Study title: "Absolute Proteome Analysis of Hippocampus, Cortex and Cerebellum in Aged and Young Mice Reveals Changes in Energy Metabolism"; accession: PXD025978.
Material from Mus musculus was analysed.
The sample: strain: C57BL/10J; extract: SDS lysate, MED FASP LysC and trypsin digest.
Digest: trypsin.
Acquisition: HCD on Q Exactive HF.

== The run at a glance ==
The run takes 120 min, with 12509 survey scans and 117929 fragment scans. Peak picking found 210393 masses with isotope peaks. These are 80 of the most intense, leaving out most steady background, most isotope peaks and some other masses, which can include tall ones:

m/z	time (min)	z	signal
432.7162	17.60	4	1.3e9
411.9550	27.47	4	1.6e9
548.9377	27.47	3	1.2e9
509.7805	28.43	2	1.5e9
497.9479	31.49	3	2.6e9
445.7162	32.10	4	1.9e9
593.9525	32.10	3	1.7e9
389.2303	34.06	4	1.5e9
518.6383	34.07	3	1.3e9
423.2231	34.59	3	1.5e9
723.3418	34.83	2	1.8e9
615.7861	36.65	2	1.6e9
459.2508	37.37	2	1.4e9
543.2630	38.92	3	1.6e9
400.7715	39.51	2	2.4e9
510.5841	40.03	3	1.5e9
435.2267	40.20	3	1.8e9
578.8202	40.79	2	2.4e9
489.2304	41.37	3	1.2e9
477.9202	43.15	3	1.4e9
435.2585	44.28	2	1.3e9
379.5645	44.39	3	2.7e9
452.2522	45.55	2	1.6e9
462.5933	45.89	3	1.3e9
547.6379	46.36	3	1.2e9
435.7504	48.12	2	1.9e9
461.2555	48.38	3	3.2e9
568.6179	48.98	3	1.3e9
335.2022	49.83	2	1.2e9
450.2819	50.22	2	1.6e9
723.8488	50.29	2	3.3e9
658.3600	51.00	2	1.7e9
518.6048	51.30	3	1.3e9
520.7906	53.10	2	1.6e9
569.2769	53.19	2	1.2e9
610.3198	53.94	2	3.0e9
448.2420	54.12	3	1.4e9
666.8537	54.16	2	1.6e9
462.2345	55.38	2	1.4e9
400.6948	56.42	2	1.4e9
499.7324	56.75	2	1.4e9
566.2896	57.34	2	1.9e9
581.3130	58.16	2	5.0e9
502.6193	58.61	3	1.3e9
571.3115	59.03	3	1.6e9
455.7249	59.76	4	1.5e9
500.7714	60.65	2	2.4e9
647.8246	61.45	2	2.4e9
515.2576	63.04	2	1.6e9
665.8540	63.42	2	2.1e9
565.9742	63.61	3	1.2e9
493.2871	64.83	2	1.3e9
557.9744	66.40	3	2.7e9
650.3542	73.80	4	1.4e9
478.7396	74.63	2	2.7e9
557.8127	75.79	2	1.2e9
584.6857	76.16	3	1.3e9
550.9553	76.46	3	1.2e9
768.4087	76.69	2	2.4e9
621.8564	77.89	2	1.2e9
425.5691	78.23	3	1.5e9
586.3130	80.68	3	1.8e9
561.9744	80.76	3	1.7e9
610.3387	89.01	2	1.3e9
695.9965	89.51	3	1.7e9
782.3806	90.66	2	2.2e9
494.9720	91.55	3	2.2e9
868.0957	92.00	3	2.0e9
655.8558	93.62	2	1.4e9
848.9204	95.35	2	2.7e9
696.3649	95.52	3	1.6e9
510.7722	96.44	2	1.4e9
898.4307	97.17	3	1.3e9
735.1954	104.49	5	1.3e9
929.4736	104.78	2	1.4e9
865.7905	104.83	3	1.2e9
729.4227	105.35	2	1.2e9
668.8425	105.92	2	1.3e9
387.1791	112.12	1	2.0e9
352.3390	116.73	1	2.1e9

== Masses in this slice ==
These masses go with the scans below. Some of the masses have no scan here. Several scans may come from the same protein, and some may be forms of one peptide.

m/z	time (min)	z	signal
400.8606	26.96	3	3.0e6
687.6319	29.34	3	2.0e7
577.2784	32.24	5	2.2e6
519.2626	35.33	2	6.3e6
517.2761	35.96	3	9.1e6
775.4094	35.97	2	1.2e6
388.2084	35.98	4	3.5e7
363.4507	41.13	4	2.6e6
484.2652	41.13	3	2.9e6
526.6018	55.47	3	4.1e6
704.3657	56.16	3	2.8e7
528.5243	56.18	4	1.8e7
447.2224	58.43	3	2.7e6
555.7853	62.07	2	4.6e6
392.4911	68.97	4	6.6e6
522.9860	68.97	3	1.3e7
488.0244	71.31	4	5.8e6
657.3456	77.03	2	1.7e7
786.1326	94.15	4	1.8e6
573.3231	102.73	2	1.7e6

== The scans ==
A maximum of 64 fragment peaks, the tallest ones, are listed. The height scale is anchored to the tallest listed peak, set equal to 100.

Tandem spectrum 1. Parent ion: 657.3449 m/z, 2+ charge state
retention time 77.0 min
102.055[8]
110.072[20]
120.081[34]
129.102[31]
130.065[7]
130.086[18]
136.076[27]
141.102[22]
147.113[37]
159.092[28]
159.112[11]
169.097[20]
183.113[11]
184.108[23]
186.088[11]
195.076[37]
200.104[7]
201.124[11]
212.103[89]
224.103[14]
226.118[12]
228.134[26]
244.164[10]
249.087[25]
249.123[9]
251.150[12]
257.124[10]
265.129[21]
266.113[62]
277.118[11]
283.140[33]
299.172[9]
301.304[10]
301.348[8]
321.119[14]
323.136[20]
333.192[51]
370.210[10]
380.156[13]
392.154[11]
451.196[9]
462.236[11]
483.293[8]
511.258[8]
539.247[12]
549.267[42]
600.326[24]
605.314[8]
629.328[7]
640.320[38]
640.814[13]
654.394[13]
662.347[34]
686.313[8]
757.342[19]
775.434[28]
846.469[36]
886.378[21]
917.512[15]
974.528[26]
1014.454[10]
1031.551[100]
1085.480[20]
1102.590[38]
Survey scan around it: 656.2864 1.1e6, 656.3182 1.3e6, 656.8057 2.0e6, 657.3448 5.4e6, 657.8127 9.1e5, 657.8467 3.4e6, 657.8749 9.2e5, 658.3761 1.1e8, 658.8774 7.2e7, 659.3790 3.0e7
Ranking:
#1 NPAGGAALLSEWK, 99%
Protein: Sphingomyelin phosphodiesterase 3 (Smpd3, Q9JJY3)
Peak assignments:
immonium E: 102.055
y1-H2O: 129.102
y1-NH3: 130.086
int(PA-CO): 141.102
y1: 147.113
immonium W: 159.092
int(PA): 169.097
int(LS-H2O): 183.113
a2: 184.108
int(AGG): 186.088
b2-NH3: 195.076
int(GAA): 200.104
int(LS): 201.124
b2: 212.103
int(PAG): 226.118
int(AGGA): 257.124
b3-H2O: 265.129
b3-NH3: 266.113
b3: 283.140
b4-NH3: 323.136
y2: 333.192
b5-NH3: 380.156
b6-NH3: 451.196
y3: 462.236
y4: 549.267
y12 2+: 600.326
y5: 662.347
y6: 775.434
y7: 846.469
y8: 917.512
y9: 974.528
y10: 1031.551
y11: 1102.590

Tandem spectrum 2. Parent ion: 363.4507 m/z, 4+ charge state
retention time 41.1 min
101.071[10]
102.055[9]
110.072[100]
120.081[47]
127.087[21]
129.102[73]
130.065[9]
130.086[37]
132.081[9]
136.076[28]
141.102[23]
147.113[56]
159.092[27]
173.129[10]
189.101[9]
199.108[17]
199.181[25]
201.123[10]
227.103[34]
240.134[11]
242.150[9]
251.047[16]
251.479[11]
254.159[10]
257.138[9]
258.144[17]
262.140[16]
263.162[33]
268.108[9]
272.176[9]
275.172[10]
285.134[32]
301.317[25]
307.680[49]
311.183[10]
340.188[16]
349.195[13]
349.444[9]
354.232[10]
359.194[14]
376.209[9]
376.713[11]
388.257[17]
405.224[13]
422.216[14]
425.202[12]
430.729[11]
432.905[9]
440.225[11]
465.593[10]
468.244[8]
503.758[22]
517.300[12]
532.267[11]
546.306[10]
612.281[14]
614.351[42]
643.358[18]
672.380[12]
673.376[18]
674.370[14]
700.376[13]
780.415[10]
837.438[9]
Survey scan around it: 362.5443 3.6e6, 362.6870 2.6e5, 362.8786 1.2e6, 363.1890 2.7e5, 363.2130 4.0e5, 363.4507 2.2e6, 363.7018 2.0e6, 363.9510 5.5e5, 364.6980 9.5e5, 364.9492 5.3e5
Ranking:
#1 GPREIFHPEIQK, 99%
Protein: GTPase-activating Rap/Ran-GAP domain-like protein 3 (Garnl3, Q3V0G7)
Peak assignments:
immonium Q: 101.071
immonium E: 102.055
immonium H: 110.072
immonium F: 120.081
a2: 127.087
y1-H2O: 129.102
y1-NH3: 130.086
y1: 147.113
int(PE-CO): 199.108
int(PE): 227.103
int(IQ): 242.150
int(PR): 254.159
int(FH-CO): 257.138
y2-NH3: 258.144
y2: 275.172
int(FH): 285.134
y5 2+: 307.680
b3: 311.183
int(PEI): 340.188
y11 4+: 349.195
y11 4+ 13C: 349.444
p-NH3 4+: 359.194
y6 2+: 376.209
y3: 388.257
b4-H2O: 422.216
y10 3+: 432.905
b4: 440.225
int(PEIQ): 468.244
y4: 517.300
b9 2+: 532.267
int(REIF): 546.306
y5: 614.351
int(PREIF): 643.358
a6: 672.380
b6: 700.376
int(PREIFH): 780.415
b7: 837.438

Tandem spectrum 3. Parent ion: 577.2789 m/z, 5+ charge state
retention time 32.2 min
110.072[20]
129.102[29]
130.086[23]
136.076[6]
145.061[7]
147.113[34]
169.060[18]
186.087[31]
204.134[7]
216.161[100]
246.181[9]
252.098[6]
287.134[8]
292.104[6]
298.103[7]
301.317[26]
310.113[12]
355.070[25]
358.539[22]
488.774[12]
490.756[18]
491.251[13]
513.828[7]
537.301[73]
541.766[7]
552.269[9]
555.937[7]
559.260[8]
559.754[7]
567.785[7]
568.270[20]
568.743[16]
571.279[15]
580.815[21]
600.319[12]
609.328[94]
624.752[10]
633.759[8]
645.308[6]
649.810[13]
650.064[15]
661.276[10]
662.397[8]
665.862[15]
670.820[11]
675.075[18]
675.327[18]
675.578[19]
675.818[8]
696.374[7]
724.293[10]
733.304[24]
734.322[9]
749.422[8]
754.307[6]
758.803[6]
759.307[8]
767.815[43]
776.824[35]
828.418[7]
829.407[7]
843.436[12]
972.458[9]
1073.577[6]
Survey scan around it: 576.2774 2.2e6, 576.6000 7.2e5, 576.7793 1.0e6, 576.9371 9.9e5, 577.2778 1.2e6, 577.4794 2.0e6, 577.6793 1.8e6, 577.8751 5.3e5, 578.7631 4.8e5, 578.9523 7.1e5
Ranking:
#1 GQTPNHN[Deamidated]QRDGDSGSLGSPSASRESLVK, 40%
#2 GQTPN[Deamidated]HNQRDGDSGSLGSPSASRESLVK, 40%
These differ only in where the modification sits.
Protein: Sphingomyelin phosphodiesterase 3 (Smpd3, Q9JJY3), if the peptide is right
Peak assignments for the leading candidate:
immonium H: 110.072
y1-H2O: 129.102
y1-NH3: 130.086
int(SG): 145.061
y1: 147.113
b2-NH3: 169.060
b2: 186.087
y2: 246.181
b3: 287.134
y10 3+: 358.539
y9 2+: 488.774
y10 2+: 537.301
y11 2+: 580.815
y12-H2O 2+: 600.319
y12 2+: 609.328
b12 2+: 661.276
y13 2+: 665.862
b14-H2O 2+: 724.293
b14 2+: 733.304
b15-H2O 2+: 767.815
b15 2+: 776.824
y10: 1073.577

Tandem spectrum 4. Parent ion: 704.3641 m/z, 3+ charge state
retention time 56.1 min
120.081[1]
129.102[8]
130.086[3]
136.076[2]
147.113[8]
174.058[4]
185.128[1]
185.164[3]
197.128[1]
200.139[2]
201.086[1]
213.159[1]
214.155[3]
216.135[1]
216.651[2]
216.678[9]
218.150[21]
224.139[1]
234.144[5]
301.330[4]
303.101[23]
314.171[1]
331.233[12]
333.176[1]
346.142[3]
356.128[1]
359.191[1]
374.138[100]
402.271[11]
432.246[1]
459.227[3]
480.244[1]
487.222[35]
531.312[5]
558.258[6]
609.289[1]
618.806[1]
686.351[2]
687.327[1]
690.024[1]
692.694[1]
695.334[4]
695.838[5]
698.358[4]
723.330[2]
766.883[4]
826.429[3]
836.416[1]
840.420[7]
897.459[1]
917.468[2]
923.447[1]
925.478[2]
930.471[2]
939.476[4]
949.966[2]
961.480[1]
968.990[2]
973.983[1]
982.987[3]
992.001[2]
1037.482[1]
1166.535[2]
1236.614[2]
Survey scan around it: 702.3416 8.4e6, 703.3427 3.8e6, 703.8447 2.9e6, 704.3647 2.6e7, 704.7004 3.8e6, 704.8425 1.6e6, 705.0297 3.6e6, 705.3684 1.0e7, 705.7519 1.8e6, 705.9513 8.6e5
Ranking:
#1 VLESEEGRREYLAFPTSK, 90%
Protein: Sphingomyelin phosphodiesterase 3 (Smpd3, Q9JJY3)
Peak assignments:
immonium F: 120.081
y1-H2O: 129.102
y1-NH3: 130.086
immonium Y: 136.076
y1: 147.113
a2: 185.164
b2: 213.159
y2-H2O: 216.135
y2: 234.144
y4: 432.246
b6: 687.327
p-H2O 3+: 698.358
b13 2+: 766.883
b14 2+: 840.420
b16-H2O 2+: 930.471
b16 2+: 939.476
y16 2+: 949.966
b17-H2O 2+: 973.983
b17 2+: 982.987
Apparently also in the isolation window: QLENSLNEFGEK (2+, m/z 704.34): y3 333.176, y4 480.244, y5 609.289, y6 723.330, y7 836.416, y8 923.447, y9 1037.482, y10 1166.535

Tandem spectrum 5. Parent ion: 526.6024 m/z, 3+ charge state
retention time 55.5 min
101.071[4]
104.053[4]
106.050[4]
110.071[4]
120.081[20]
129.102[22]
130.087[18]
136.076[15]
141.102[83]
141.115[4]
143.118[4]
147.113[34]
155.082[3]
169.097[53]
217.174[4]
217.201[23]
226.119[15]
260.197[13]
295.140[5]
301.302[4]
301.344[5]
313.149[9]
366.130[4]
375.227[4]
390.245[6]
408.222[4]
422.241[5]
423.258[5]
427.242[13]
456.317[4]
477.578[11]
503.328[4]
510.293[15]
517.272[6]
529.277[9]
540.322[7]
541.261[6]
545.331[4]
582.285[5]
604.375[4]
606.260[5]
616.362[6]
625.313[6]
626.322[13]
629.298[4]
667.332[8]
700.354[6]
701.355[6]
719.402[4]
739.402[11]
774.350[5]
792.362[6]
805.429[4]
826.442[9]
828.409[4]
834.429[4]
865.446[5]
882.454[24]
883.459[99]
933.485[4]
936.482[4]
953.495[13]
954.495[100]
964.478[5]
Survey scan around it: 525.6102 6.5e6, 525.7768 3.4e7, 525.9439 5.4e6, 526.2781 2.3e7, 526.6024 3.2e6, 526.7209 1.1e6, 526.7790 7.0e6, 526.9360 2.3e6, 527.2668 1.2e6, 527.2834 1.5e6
Ranking:
#1 FPGLSGNADDTLSRK, 90%
Protein: Prickle-like protein 1 (Prickle1, Q3U5C7)
Peak assignments:
immonium F: 120.081
y1-H2O: 129.102
y1-NH3: 130.087
y1: 147.113
y3: 390.245
y14 3+: 477.578
y4: 503.328
y11 2+: 582.285
y5: 604.375
y13 2+: 667.332
y6: 719.402
y7: 834.429
Apparently also in the isolation window: RAAQLCGAGMAAVVEK (3+, m/z 525.61): b4 427.242, b5 540.322, y5 545.331, y6 616.362, b7 700.354, b9 828.409

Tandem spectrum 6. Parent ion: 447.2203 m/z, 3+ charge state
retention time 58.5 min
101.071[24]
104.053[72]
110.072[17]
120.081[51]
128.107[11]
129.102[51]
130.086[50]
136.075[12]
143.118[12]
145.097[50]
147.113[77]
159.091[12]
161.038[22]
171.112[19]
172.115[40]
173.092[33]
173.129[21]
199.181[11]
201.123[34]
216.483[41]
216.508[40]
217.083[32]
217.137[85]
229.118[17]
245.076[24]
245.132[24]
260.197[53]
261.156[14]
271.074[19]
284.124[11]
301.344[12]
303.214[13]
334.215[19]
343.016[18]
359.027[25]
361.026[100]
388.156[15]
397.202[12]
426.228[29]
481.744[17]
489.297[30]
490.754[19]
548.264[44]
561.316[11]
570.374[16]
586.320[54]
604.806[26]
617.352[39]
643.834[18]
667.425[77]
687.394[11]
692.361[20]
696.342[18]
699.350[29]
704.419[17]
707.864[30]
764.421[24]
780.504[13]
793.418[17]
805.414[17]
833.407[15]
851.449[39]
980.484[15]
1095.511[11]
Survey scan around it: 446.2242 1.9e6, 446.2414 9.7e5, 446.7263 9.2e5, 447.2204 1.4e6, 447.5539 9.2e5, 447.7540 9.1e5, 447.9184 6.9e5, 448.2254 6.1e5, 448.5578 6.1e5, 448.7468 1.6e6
Ranking:
#1 MLDESFQWRK, 99%
Protein: Motile sperm domain-containing protein 2 (Mospd2, Q9CWP6)
Peak assignments:
immonium Q: 101.071
immonium M: 104.053
immonium F: 120.081
y1-H2O: 129.102
y1-NH3: 130.086
y1: 147.113
immonium W: 159.091
a2: 217.137
b2: 245.132
y2: 303.214
y6 2+: 426.228
y7-H2O 2+: 481.744
y3: 489.297
y7 2+: 490.754
y8 2+: 548.264
y9 2+: 604.806
y4: 617.352
y5: 764.421
y6: 851.449
y7: 980.484
y8: 1095.511

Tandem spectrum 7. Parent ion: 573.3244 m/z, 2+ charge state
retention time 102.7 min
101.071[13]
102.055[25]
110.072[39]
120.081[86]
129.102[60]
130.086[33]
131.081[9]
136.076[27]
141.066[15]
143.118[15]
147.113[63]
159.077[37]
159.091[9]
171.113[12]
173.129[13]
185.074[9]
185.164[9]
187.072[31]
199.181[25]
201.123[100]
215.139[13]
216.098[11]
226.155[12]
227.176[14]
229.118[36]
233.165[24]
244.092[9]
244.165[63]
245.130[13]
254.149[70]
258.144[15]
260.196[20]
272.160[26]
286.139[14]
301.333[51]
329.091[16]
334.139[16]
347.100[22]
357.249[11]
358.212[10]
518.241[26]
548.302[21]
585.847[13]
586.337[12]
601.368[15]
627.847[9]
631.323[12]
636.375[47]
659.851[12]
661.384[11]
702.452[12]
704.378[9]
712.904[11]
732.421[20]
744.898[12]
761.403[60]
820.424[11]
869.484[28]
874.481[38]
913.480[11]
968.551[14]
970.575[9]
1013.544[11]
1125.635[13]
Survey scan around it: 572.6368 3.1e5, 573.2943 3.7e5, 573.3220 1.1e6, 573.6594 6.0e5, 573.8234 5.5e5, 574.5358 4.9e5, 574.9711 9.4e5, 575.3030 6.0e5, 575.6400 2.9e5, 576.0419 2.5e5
Ranking:
#1 ASLLGCPFLPK, 99%
Protein: Prickle-like protein 1 (Prickle1, Q3U5C7)
Peak assignments:
immonium F: 120.081
y1-H2O: 129.102
y1-NH3: 130.086
a2: 131.081
b2-H2O: 141.066
y1: 147.113
b2: 159.077
y2-H2O: 226.155
y2: 244.165
b3-H2O: 254.149
b3: 272.160
y3: 357.249
int(PFL): 358.212
y5: 601.368
y6: 704.378
y7: 761.403
y8: 874.481

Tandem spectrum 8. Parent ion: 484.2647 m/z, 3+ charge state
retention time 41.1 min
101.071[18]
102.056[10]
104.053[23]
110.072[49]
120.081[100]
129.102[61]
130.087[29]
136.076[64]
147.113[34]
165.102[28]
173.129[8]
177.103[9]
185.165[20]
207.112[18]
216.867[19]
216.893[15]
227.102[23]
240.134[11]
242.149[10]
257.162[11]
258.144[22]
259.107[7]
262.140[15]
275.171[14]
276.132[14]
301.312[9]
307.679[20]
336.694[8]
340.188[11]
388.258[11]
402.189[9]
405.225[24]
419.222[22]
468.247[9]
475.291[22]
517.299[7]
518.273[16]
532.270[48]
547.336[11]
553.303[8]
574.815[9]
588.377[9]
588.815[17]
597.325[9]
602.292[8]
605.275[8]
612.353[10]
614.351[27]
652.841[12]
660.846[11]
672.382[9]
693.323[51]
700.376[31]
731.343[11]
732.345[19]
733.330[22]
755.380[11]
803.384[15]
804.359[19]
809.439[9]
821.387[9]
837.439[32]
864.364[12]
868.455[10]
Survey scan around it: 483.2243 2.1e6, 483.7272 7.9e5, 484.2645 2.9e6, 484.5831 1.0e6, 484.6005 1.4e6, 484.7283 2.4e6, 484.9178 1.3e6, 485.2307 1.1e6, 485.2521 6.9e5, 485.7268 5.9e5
The same neutral mass as scan 2, at another charge and at about the same time. Recurring here: scan 2's b7, b9 2+, y1, y2, y3, y4, y5 and y5 2+.
Ranking:
#1 GPREIFHPEIQK, 99%
Protein: GTPase-activating Rap/Ran-GAP domain-like protein 3 (Garnl3, Q3V0G7)
Peak assignments:
immonium Q: 101.071
immonium E: 102.056
immonium H: 110.072
immonium F: 120.081
y1-H2O: 129.102
y1-NH3: 130.087
y1: 147.113
y2-H2O: 257.162
y2-NH3: 258.144
y2: 275.171
y5 2+: 307.679
int(PEI): 340.188
y3: 388.258
b7 2+: 419.222
int(PEIQ): 468.247
y4: 517.299
b9 2+: 532.270
b5: 553.303
b10 2+: 588.815
y5-NH3: 597.325
y5: 614.351
b11 2+: 652.841
a6: 672.382
b6: 700.376
a7: 809.439
b7: 837.439

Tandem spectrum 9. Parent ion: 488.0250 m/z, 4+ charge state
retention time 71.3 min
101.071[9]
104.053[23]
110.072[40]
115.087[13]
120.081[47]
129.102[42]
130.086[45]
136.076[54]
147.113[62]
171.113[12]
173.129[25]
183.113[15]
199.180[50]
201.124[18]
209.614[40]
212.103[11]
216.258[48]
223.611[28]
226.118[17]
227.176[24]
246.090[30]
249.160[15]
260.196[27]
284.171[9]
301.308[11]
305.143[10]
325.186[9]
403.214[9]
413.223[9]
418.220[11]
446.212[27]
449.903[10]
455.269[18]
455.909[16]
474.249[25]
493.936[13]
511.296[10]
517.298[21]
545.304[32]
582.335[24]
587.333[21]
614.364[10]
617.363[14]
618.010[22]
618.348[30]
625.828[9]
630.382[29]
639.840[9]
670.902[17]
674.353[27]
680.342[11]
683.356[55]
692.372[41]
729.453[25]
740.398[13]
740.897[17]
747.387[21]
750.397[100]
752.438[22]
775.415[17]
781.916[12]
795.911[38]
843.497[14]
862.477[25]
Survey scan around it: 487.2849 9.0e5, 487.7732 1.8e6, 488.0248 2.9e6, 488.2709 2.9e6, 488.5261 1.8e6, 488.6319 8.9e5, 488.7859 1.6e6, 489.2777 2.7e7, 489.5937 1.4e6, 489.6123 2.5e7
Ranking:
#1 PGGPHYILRWTSPQVIK, 99%
Protein: Delta-1-pyrroline-5-carboxylate dehydrogenase, mitochondrial (Aldh4a1, Q8CHT0)
Peak assignments:
immonium Q: 101.071
immonium H: 110.072
y1-H2O: 129.102
y1-NH3: 130.086
immonium Y: 136.076
y1: 147.113
b3: 212.103
b5 2+: 223.611
y2: 260.196
b6 2+: 305.143
int(PQV): 325.186
a5: 418.220
b5: 446.212
b12 3+: 455.909
y10 2+: 614.364
y16 3+: 618.010
y16 3+ 13C: 618.348
b11 2+: 639.840
y11 2+: 670.902
b12-H2O 2+: 674.353
b12 2+: 683.356
y12 2+: 752.438
b14 2+: 795.911

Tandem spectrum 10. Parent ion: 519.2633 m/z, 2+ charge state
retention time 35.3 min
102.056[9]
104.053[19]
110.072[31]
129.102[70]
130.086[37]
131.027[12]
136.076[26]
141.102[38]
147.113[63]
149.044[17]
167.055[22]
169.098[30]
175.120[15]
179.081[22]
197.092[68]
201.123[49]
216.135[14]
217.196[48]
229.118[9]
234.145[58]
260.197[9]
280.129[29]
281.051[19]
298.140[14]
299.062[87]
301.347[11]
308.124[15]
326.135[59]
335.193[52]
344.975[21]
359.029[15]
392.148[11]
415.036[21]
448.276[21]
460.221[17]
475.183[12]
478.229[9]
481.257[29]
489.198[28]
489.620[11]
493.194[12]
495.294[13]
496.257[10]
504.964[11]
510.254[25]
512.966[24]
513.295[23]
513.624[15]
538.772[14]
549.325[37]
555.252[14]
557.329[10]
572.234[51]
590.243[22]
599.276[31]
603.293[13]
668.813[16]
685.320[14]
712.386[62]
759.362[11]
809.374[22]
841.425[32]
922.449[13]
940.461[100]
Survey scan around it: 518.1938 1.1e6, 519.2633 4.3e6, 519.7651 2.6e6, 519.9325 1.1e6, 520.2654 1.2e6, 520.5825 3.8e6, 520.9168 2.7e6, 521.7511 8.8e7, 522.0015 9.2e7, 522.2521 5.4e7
Ranking: no reliable match

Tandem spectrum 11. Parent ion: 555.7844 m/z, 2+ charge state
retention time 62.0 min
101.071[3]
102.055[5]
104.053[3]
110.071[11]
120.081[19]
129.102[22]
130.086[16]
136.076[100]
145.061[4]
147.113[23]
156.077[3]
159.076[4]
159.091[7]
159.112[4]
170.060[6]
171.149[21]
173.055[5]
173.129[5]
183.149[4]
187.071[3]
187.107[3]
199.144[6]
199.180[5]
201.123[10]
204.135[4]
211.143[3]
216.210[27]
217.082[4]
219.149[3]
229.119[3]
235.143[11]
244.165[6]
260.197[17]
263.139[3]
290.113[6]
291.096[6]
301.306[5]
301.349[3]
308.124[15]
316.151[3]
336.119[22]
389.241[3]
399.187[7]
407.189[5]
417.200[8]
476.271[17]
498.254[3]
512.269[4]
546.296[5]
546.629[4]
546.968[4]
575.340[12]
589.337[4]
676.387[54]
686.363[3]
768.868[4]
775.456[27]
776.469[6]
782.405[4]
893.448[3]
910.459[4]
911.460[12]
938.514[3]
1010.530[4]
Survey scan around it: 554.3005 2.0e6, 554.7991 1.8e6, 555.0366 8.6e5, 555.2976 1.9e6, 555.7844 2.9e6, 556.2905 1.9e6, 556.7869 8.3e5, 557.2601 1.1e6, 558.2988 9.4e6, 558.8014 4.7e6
Ranking:
#1 N[Deamidated]GYVTVSEIK, 90%
Protein: Vacuolar-sorting protein SNF8 (Snf8, Q9CZ28)
Peak assignments:
immonium E: 102.055
y1-H2O: 129.102
y1-NH3: 130.086
immonium Y: 136.076
a2: 145.061
y1: 147.113
int(VS-CO): 159.112
b2: 173.055
int(VT-CO): 173.129
int(VS): 187.107
int(VT): 201.123
int(SE): 217.082
int(YV-CO): 235.143
y2: 260.197
int(YV): 263.139
a3: 308.124
int(VSE): 316.151
b3: 336.119
y3: 389.241
int(TVSE): 417.200
y4: 476.271
y5: 575.340
y6: 676.387
y7: 775.456
y8: 938.514

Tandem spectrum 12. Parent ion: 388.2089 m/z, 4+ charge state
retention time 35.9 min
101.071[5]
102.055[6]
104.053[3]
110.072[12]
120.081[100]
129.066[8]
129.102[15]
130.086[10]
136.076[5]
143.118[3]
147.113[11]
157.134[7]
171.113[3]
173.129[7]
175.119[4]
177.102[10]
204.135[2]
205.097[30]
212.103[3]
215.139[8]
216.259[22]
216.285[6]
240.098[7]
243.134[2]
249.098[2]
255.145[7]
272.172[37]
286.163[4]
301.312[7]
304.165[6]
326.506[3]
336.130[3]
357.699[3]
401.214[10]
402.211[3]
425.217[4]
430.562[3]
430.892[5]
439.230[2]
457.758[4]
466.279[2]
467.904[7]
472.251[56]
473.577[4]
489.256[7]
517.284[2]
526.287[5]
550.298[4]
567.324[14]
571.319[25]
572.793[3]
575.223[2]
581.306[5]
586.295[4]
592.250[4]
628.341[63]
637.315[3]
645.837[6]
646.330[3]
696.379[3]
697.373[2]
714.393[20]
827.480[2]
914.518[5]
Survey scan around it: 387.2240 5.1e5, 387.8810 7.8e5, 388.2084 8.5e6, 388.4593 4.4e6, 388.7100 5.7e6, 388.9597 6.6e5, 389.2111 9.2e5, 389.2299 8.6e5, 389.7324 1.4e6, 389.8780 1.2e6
Ranking:
#1 LEQQHSLFTRYK, 99%
Protein: Sphingomyelin phosphodiesterase 3 (Smpd3, Q9JJY3)
Peak assignments:
immonium Q: 101.071
immonium E: 102.055
immonium H: 110.072
immonium F: 120.081
y1-H2O: 129.102
y1-NH3: 130.086
immonium Y: 136.076
y1: 147.113
a2: 215.139
b2: 243.134
y5 2+: 357.699
y7 2+: 457.758
y3: 466.279
y8-H2O 2+: 517.284
y8 2+: 526.287
y4-NH3: 550.298
y4: 567.324
y9-H2O 2+: 581.306
y10-NH3 2+: 645.837
y5-H2O: 696.379
y5: 714.393
y6: 827.480

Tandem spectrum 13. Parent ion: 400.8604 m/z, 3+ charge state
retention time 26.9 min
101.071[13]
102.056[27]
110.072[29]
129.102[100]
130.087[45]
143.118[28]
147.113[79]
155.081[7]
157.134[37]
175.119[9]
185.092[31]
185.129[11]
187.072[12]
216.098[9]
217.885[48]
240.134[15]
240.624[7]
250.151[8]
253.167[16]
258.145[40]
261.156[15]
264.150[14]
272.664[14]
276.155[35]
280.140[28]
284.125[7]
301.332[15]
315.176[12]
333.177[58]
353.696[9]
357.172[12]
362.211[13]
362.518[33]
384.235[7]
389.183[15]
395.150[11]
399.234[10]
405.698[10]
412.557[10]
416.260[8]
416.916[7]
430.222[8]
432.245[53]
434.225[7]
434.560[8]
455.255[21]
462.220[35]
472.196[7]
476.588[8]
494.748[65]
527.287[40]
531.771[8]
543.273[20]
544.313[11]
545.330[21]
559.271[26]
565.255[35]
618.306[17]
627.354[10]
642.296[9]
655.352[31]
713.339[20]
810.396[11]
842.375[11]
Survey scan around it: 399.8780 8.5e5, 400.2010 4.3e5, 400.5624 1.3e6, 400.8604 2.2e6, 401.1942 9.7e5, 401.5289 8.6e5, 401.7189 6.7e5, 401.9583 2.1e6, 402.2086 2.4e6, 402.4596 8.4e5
Ranking:
#1 DPCRLGPGEEK, 99%
Protein: Sphingomyelin phosphodiesterase 3 (Smpd3, Q9JJY3)
Peak assignments:
immonium E: 102.056
y1-H2O: 129.102
y1-NH3: 130.087
y1: 147.113
a2: 185.092
y2-H2O: 258.145
y2: 276.155
y5 2+: 280.140
int(PGE): 284.125
int(PCR): 357.172
y10 3+: 362.518
int(CRLG): 430.222
y4: 462.220
b4: 472.196
y9 2+: 494.748
y10 2+: 543.273
y5: 559.271
b6: 642.296

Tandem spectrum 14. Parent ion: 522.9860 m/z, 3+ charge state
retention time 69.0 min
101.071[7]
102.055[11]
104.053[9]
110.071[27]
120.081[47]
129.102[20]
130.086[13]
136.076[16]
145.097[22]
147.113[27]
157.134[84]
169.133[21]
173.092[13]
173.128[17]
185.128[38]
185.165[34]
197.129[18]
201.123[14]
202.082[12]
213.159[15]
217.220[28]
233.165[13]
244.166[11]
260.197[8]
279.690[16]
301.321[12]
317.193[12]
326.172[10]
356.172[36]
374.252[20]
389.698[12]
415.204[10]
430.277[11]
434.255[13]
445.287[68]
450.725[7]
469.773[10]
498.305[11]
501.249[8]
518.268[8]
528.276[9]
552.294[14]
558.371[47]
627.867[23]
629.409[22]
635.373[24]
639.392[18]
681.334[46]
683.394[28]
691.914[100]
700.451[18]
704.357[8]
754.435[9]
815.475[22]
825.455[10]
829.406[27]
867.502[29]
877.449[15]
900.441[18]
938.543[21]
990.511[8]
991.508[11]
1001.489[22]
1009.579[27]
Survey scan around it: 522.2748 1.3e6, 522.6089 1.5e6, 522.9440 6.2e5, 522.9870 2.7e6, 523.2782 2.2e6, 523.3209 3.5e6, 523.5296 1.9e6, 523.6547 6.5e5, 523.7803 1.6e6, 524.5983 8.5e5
Ranking:
#1 ALLNRAIDAALAARK, 99%
Protein: Delta-1-pyrroline-5-carboxylate dehydrogenase, mitochondrial (Aldh4a1, Q8CHT0)
Peak assignments:
y1-H2O: 129.102
y1-NH3: 130.086
y1: 147.113
a2: 157.134
b2: 185.128
y5 2+: 279.690
y3: 374.252
b8 2+: 434.255
y4: 445.287
b9 2+: 469.773
y5: 558.371
y6: 629.409
y12 2+: 635.373
b6: 639.392
y13-NH3 2+: 683.394
y13 2+: 691.914
y7: 700.451
y8: 815.475
b8: 867.502
b9: 938.543
b10: 1009.579

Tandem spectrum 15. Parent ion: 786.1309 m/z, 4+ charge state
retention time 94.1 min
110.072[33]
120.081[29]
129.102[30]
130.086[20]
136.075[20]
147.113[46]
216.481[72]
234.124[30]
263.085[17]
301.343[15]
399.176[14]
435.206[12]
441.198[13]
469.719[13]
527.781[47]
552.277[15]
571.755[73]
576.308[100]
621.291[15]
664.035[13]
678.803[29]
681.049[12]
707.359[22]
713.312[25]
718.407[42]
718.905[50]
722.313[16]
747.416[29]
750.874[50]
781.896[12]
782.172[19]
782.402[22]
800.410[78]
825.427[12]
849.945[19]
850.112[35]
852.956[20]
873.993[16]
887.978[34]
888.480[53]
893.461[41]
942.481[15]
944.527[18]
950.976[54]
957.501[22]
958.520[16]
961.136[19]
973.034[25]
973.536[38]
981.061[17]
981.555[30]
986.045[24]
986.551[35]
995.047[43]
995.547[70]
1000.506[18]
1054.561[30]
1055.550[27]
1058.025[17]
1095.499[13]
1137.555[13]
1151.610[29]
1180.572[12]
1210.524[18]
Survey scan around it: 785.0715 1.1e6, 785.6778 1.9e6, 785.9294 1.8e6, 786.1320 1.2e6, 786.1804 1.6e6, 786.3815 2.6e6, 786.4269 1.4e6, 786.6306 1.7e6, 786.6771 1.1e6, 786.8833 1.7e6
Ranking:
#1 NFHFVHSSADVDSVVSGTLRSAFEYGGQK, 90%
Protein: Delta-1-pyrroline-5-carboxylate dehydrogenase, mitochondrial (Aldh4a1, Q8CHT0)
Peak assignments:
immonium H: 110.072
immonium F: 120.081
y1-H2O: 129.102
y1-NH3: 130.086
immonium Y: 136.075
y1: 147.113
a2: 234.124
b3: 399.176
b7 2+: 435.206
b8-H2O 2+: 469.719
y5: 552.277
b10 2+: 571.755
b11 2+: 621.291
b12 2+: 678.803
y13 2+: 707.359
b13-H2O 2+: 713.312
b13 2+: 722.313
y14 2+: 750.874
y15 2+: 800.410
y16 2+: 849.945
y17 2+: 893.461
y18 2+: 950.976
y19 2+: 1000.506
y20 2+: 1058.025
y23 2+: 1180.572

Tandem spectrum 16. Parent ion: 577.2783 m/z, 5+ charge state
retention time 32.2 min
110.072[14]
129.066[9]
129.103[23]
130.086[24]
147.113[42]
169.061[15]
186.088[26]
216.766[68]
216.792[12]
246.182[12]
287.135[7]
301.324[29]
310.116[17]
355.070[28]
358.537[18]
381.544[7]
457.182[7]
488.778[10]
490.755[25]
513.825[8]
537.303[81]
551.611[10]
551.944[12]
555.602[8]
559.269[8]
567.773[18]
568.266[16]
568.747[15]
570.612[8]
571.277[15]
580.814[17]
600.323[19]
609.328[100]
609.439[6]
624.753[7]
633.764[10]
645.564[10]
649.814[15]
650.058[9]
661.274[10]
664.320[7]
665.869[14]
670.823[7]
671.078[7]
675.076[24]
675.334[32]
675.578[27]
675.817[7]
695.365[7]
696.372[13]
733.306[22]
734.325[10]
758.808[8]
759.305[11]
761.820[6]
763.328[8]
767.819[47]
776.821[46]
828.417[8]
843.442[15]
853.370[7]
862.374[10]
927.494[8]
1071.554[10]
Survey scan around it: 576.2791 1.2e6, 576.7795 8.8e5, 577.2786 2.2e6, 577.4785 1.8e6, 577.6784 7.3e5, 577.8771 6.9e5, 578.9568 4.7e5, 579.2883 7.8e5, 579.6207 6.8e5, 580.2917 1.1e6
Ranking:
#1 GQTPNHN[Deamidated]QRDGDSGSLGSPSASRESLVK, 40%
#2 GQTPN[Deamidated]HNQRDGDSGSLGSPSASRESLVK, 40%
These differ only in where the modification sits.
Protein: Sphingomyelin phosphodiesterase 3 (Smpd3, Q9JJY3), if the peptide is right
Peak assignments for the leading candidate:
immonium H: 110.072
y1-H2O: 129.103
y1-NH3: 130.086
y1: 147.113
b2-NH3: 169.061
b2: 186.088
y2: 246.182
b3: 287.135
y10 3+: 358.537
y9 2+: 488.778
y10 2+: 537.303
y11 2+: 580.814
y12-H2O 2+: 600.323
y12 2+: 609.328
b12 2+: 661.274
y13 2+: 665.869
b14 2+: 733.306
b15-H2O 2+: 767.819
b15 2+: 776.821

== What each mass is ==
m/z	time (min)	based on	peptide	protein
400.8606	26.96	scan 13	DPCRLGPGEEK	Smpd3
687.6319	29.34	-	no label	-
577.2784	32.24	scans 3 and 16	GQTPNHN[Deamidated]QRDGDSGSLGSPSASRESLVK (only a guess)	Smpd3, if the peptide is right
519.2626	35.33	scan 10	no label	-
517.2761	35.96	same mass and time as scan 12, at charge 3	LEQQHSLFTRYK	Smpd3
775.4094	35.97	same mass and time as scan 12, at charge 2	LEQQHSLFTRYK	Smpd3
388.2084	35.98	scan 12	LEQQHSLFTRYK	Smpd3
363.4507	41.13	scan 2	GPREIFHPEIQK	Garnl3
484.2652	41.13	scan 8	GPREIFHPEIQK	Garnl3
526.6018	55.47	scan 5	FPGLSGNADDTLSRK	Prickle1
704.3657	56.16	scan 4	VLESEEGRREYLAFPTSK	Smpd3
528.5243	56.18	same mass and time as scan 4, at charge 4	VLESEEGRREYLAFPTSK	Smpd3
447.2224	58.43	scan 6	MLDESFQWRK	Mospd2
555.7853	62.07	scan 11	N[Deamidated]GYVTVSEIK	Snf8
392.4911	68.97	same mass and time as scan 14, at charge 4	ALLNRAIDAALAARK	Aldh4a1
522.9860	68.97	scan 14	ALLNRAIDAALAARK	Aldh4a1
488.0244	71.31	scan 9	PGGPHYILRWTSPQVIK	Aldh4a1
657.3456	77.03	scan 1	NPAGGAALLSEWK	Smpd3
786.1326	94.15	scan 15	NFHFVHSSADVDSVVSGTLRSAFEYGGQK	Aldh4a1
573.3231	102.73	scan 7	ASLLGCPFLPK	Prickle1

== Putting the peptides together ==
- Scans 1, 4, 12 and 13: 4 peptides of Sphingomyelin phosphodiesterase 3 (Smpd3, Q9JJY3). These scans cover residues 104-116, 520-542 and 569-586 of its 655 residues. Scans 3 and 16 may belong here too.
- Scans 5 and 7: 2 peptides of Prickle-like protein 1 (Prickle1, Q3U5C7). These scans cover residues 286-296 and 360-374 of its 832 residues.
- Scans 9, 14 and 15: 3 peptides of Delta-1-pyrroline-5-carboxylate dehydrogenase, mitochondrial (Aldh4a1, Q8CHT0). These scans cover residues 99-113, 318-346 and 531-547 of its 562 residues.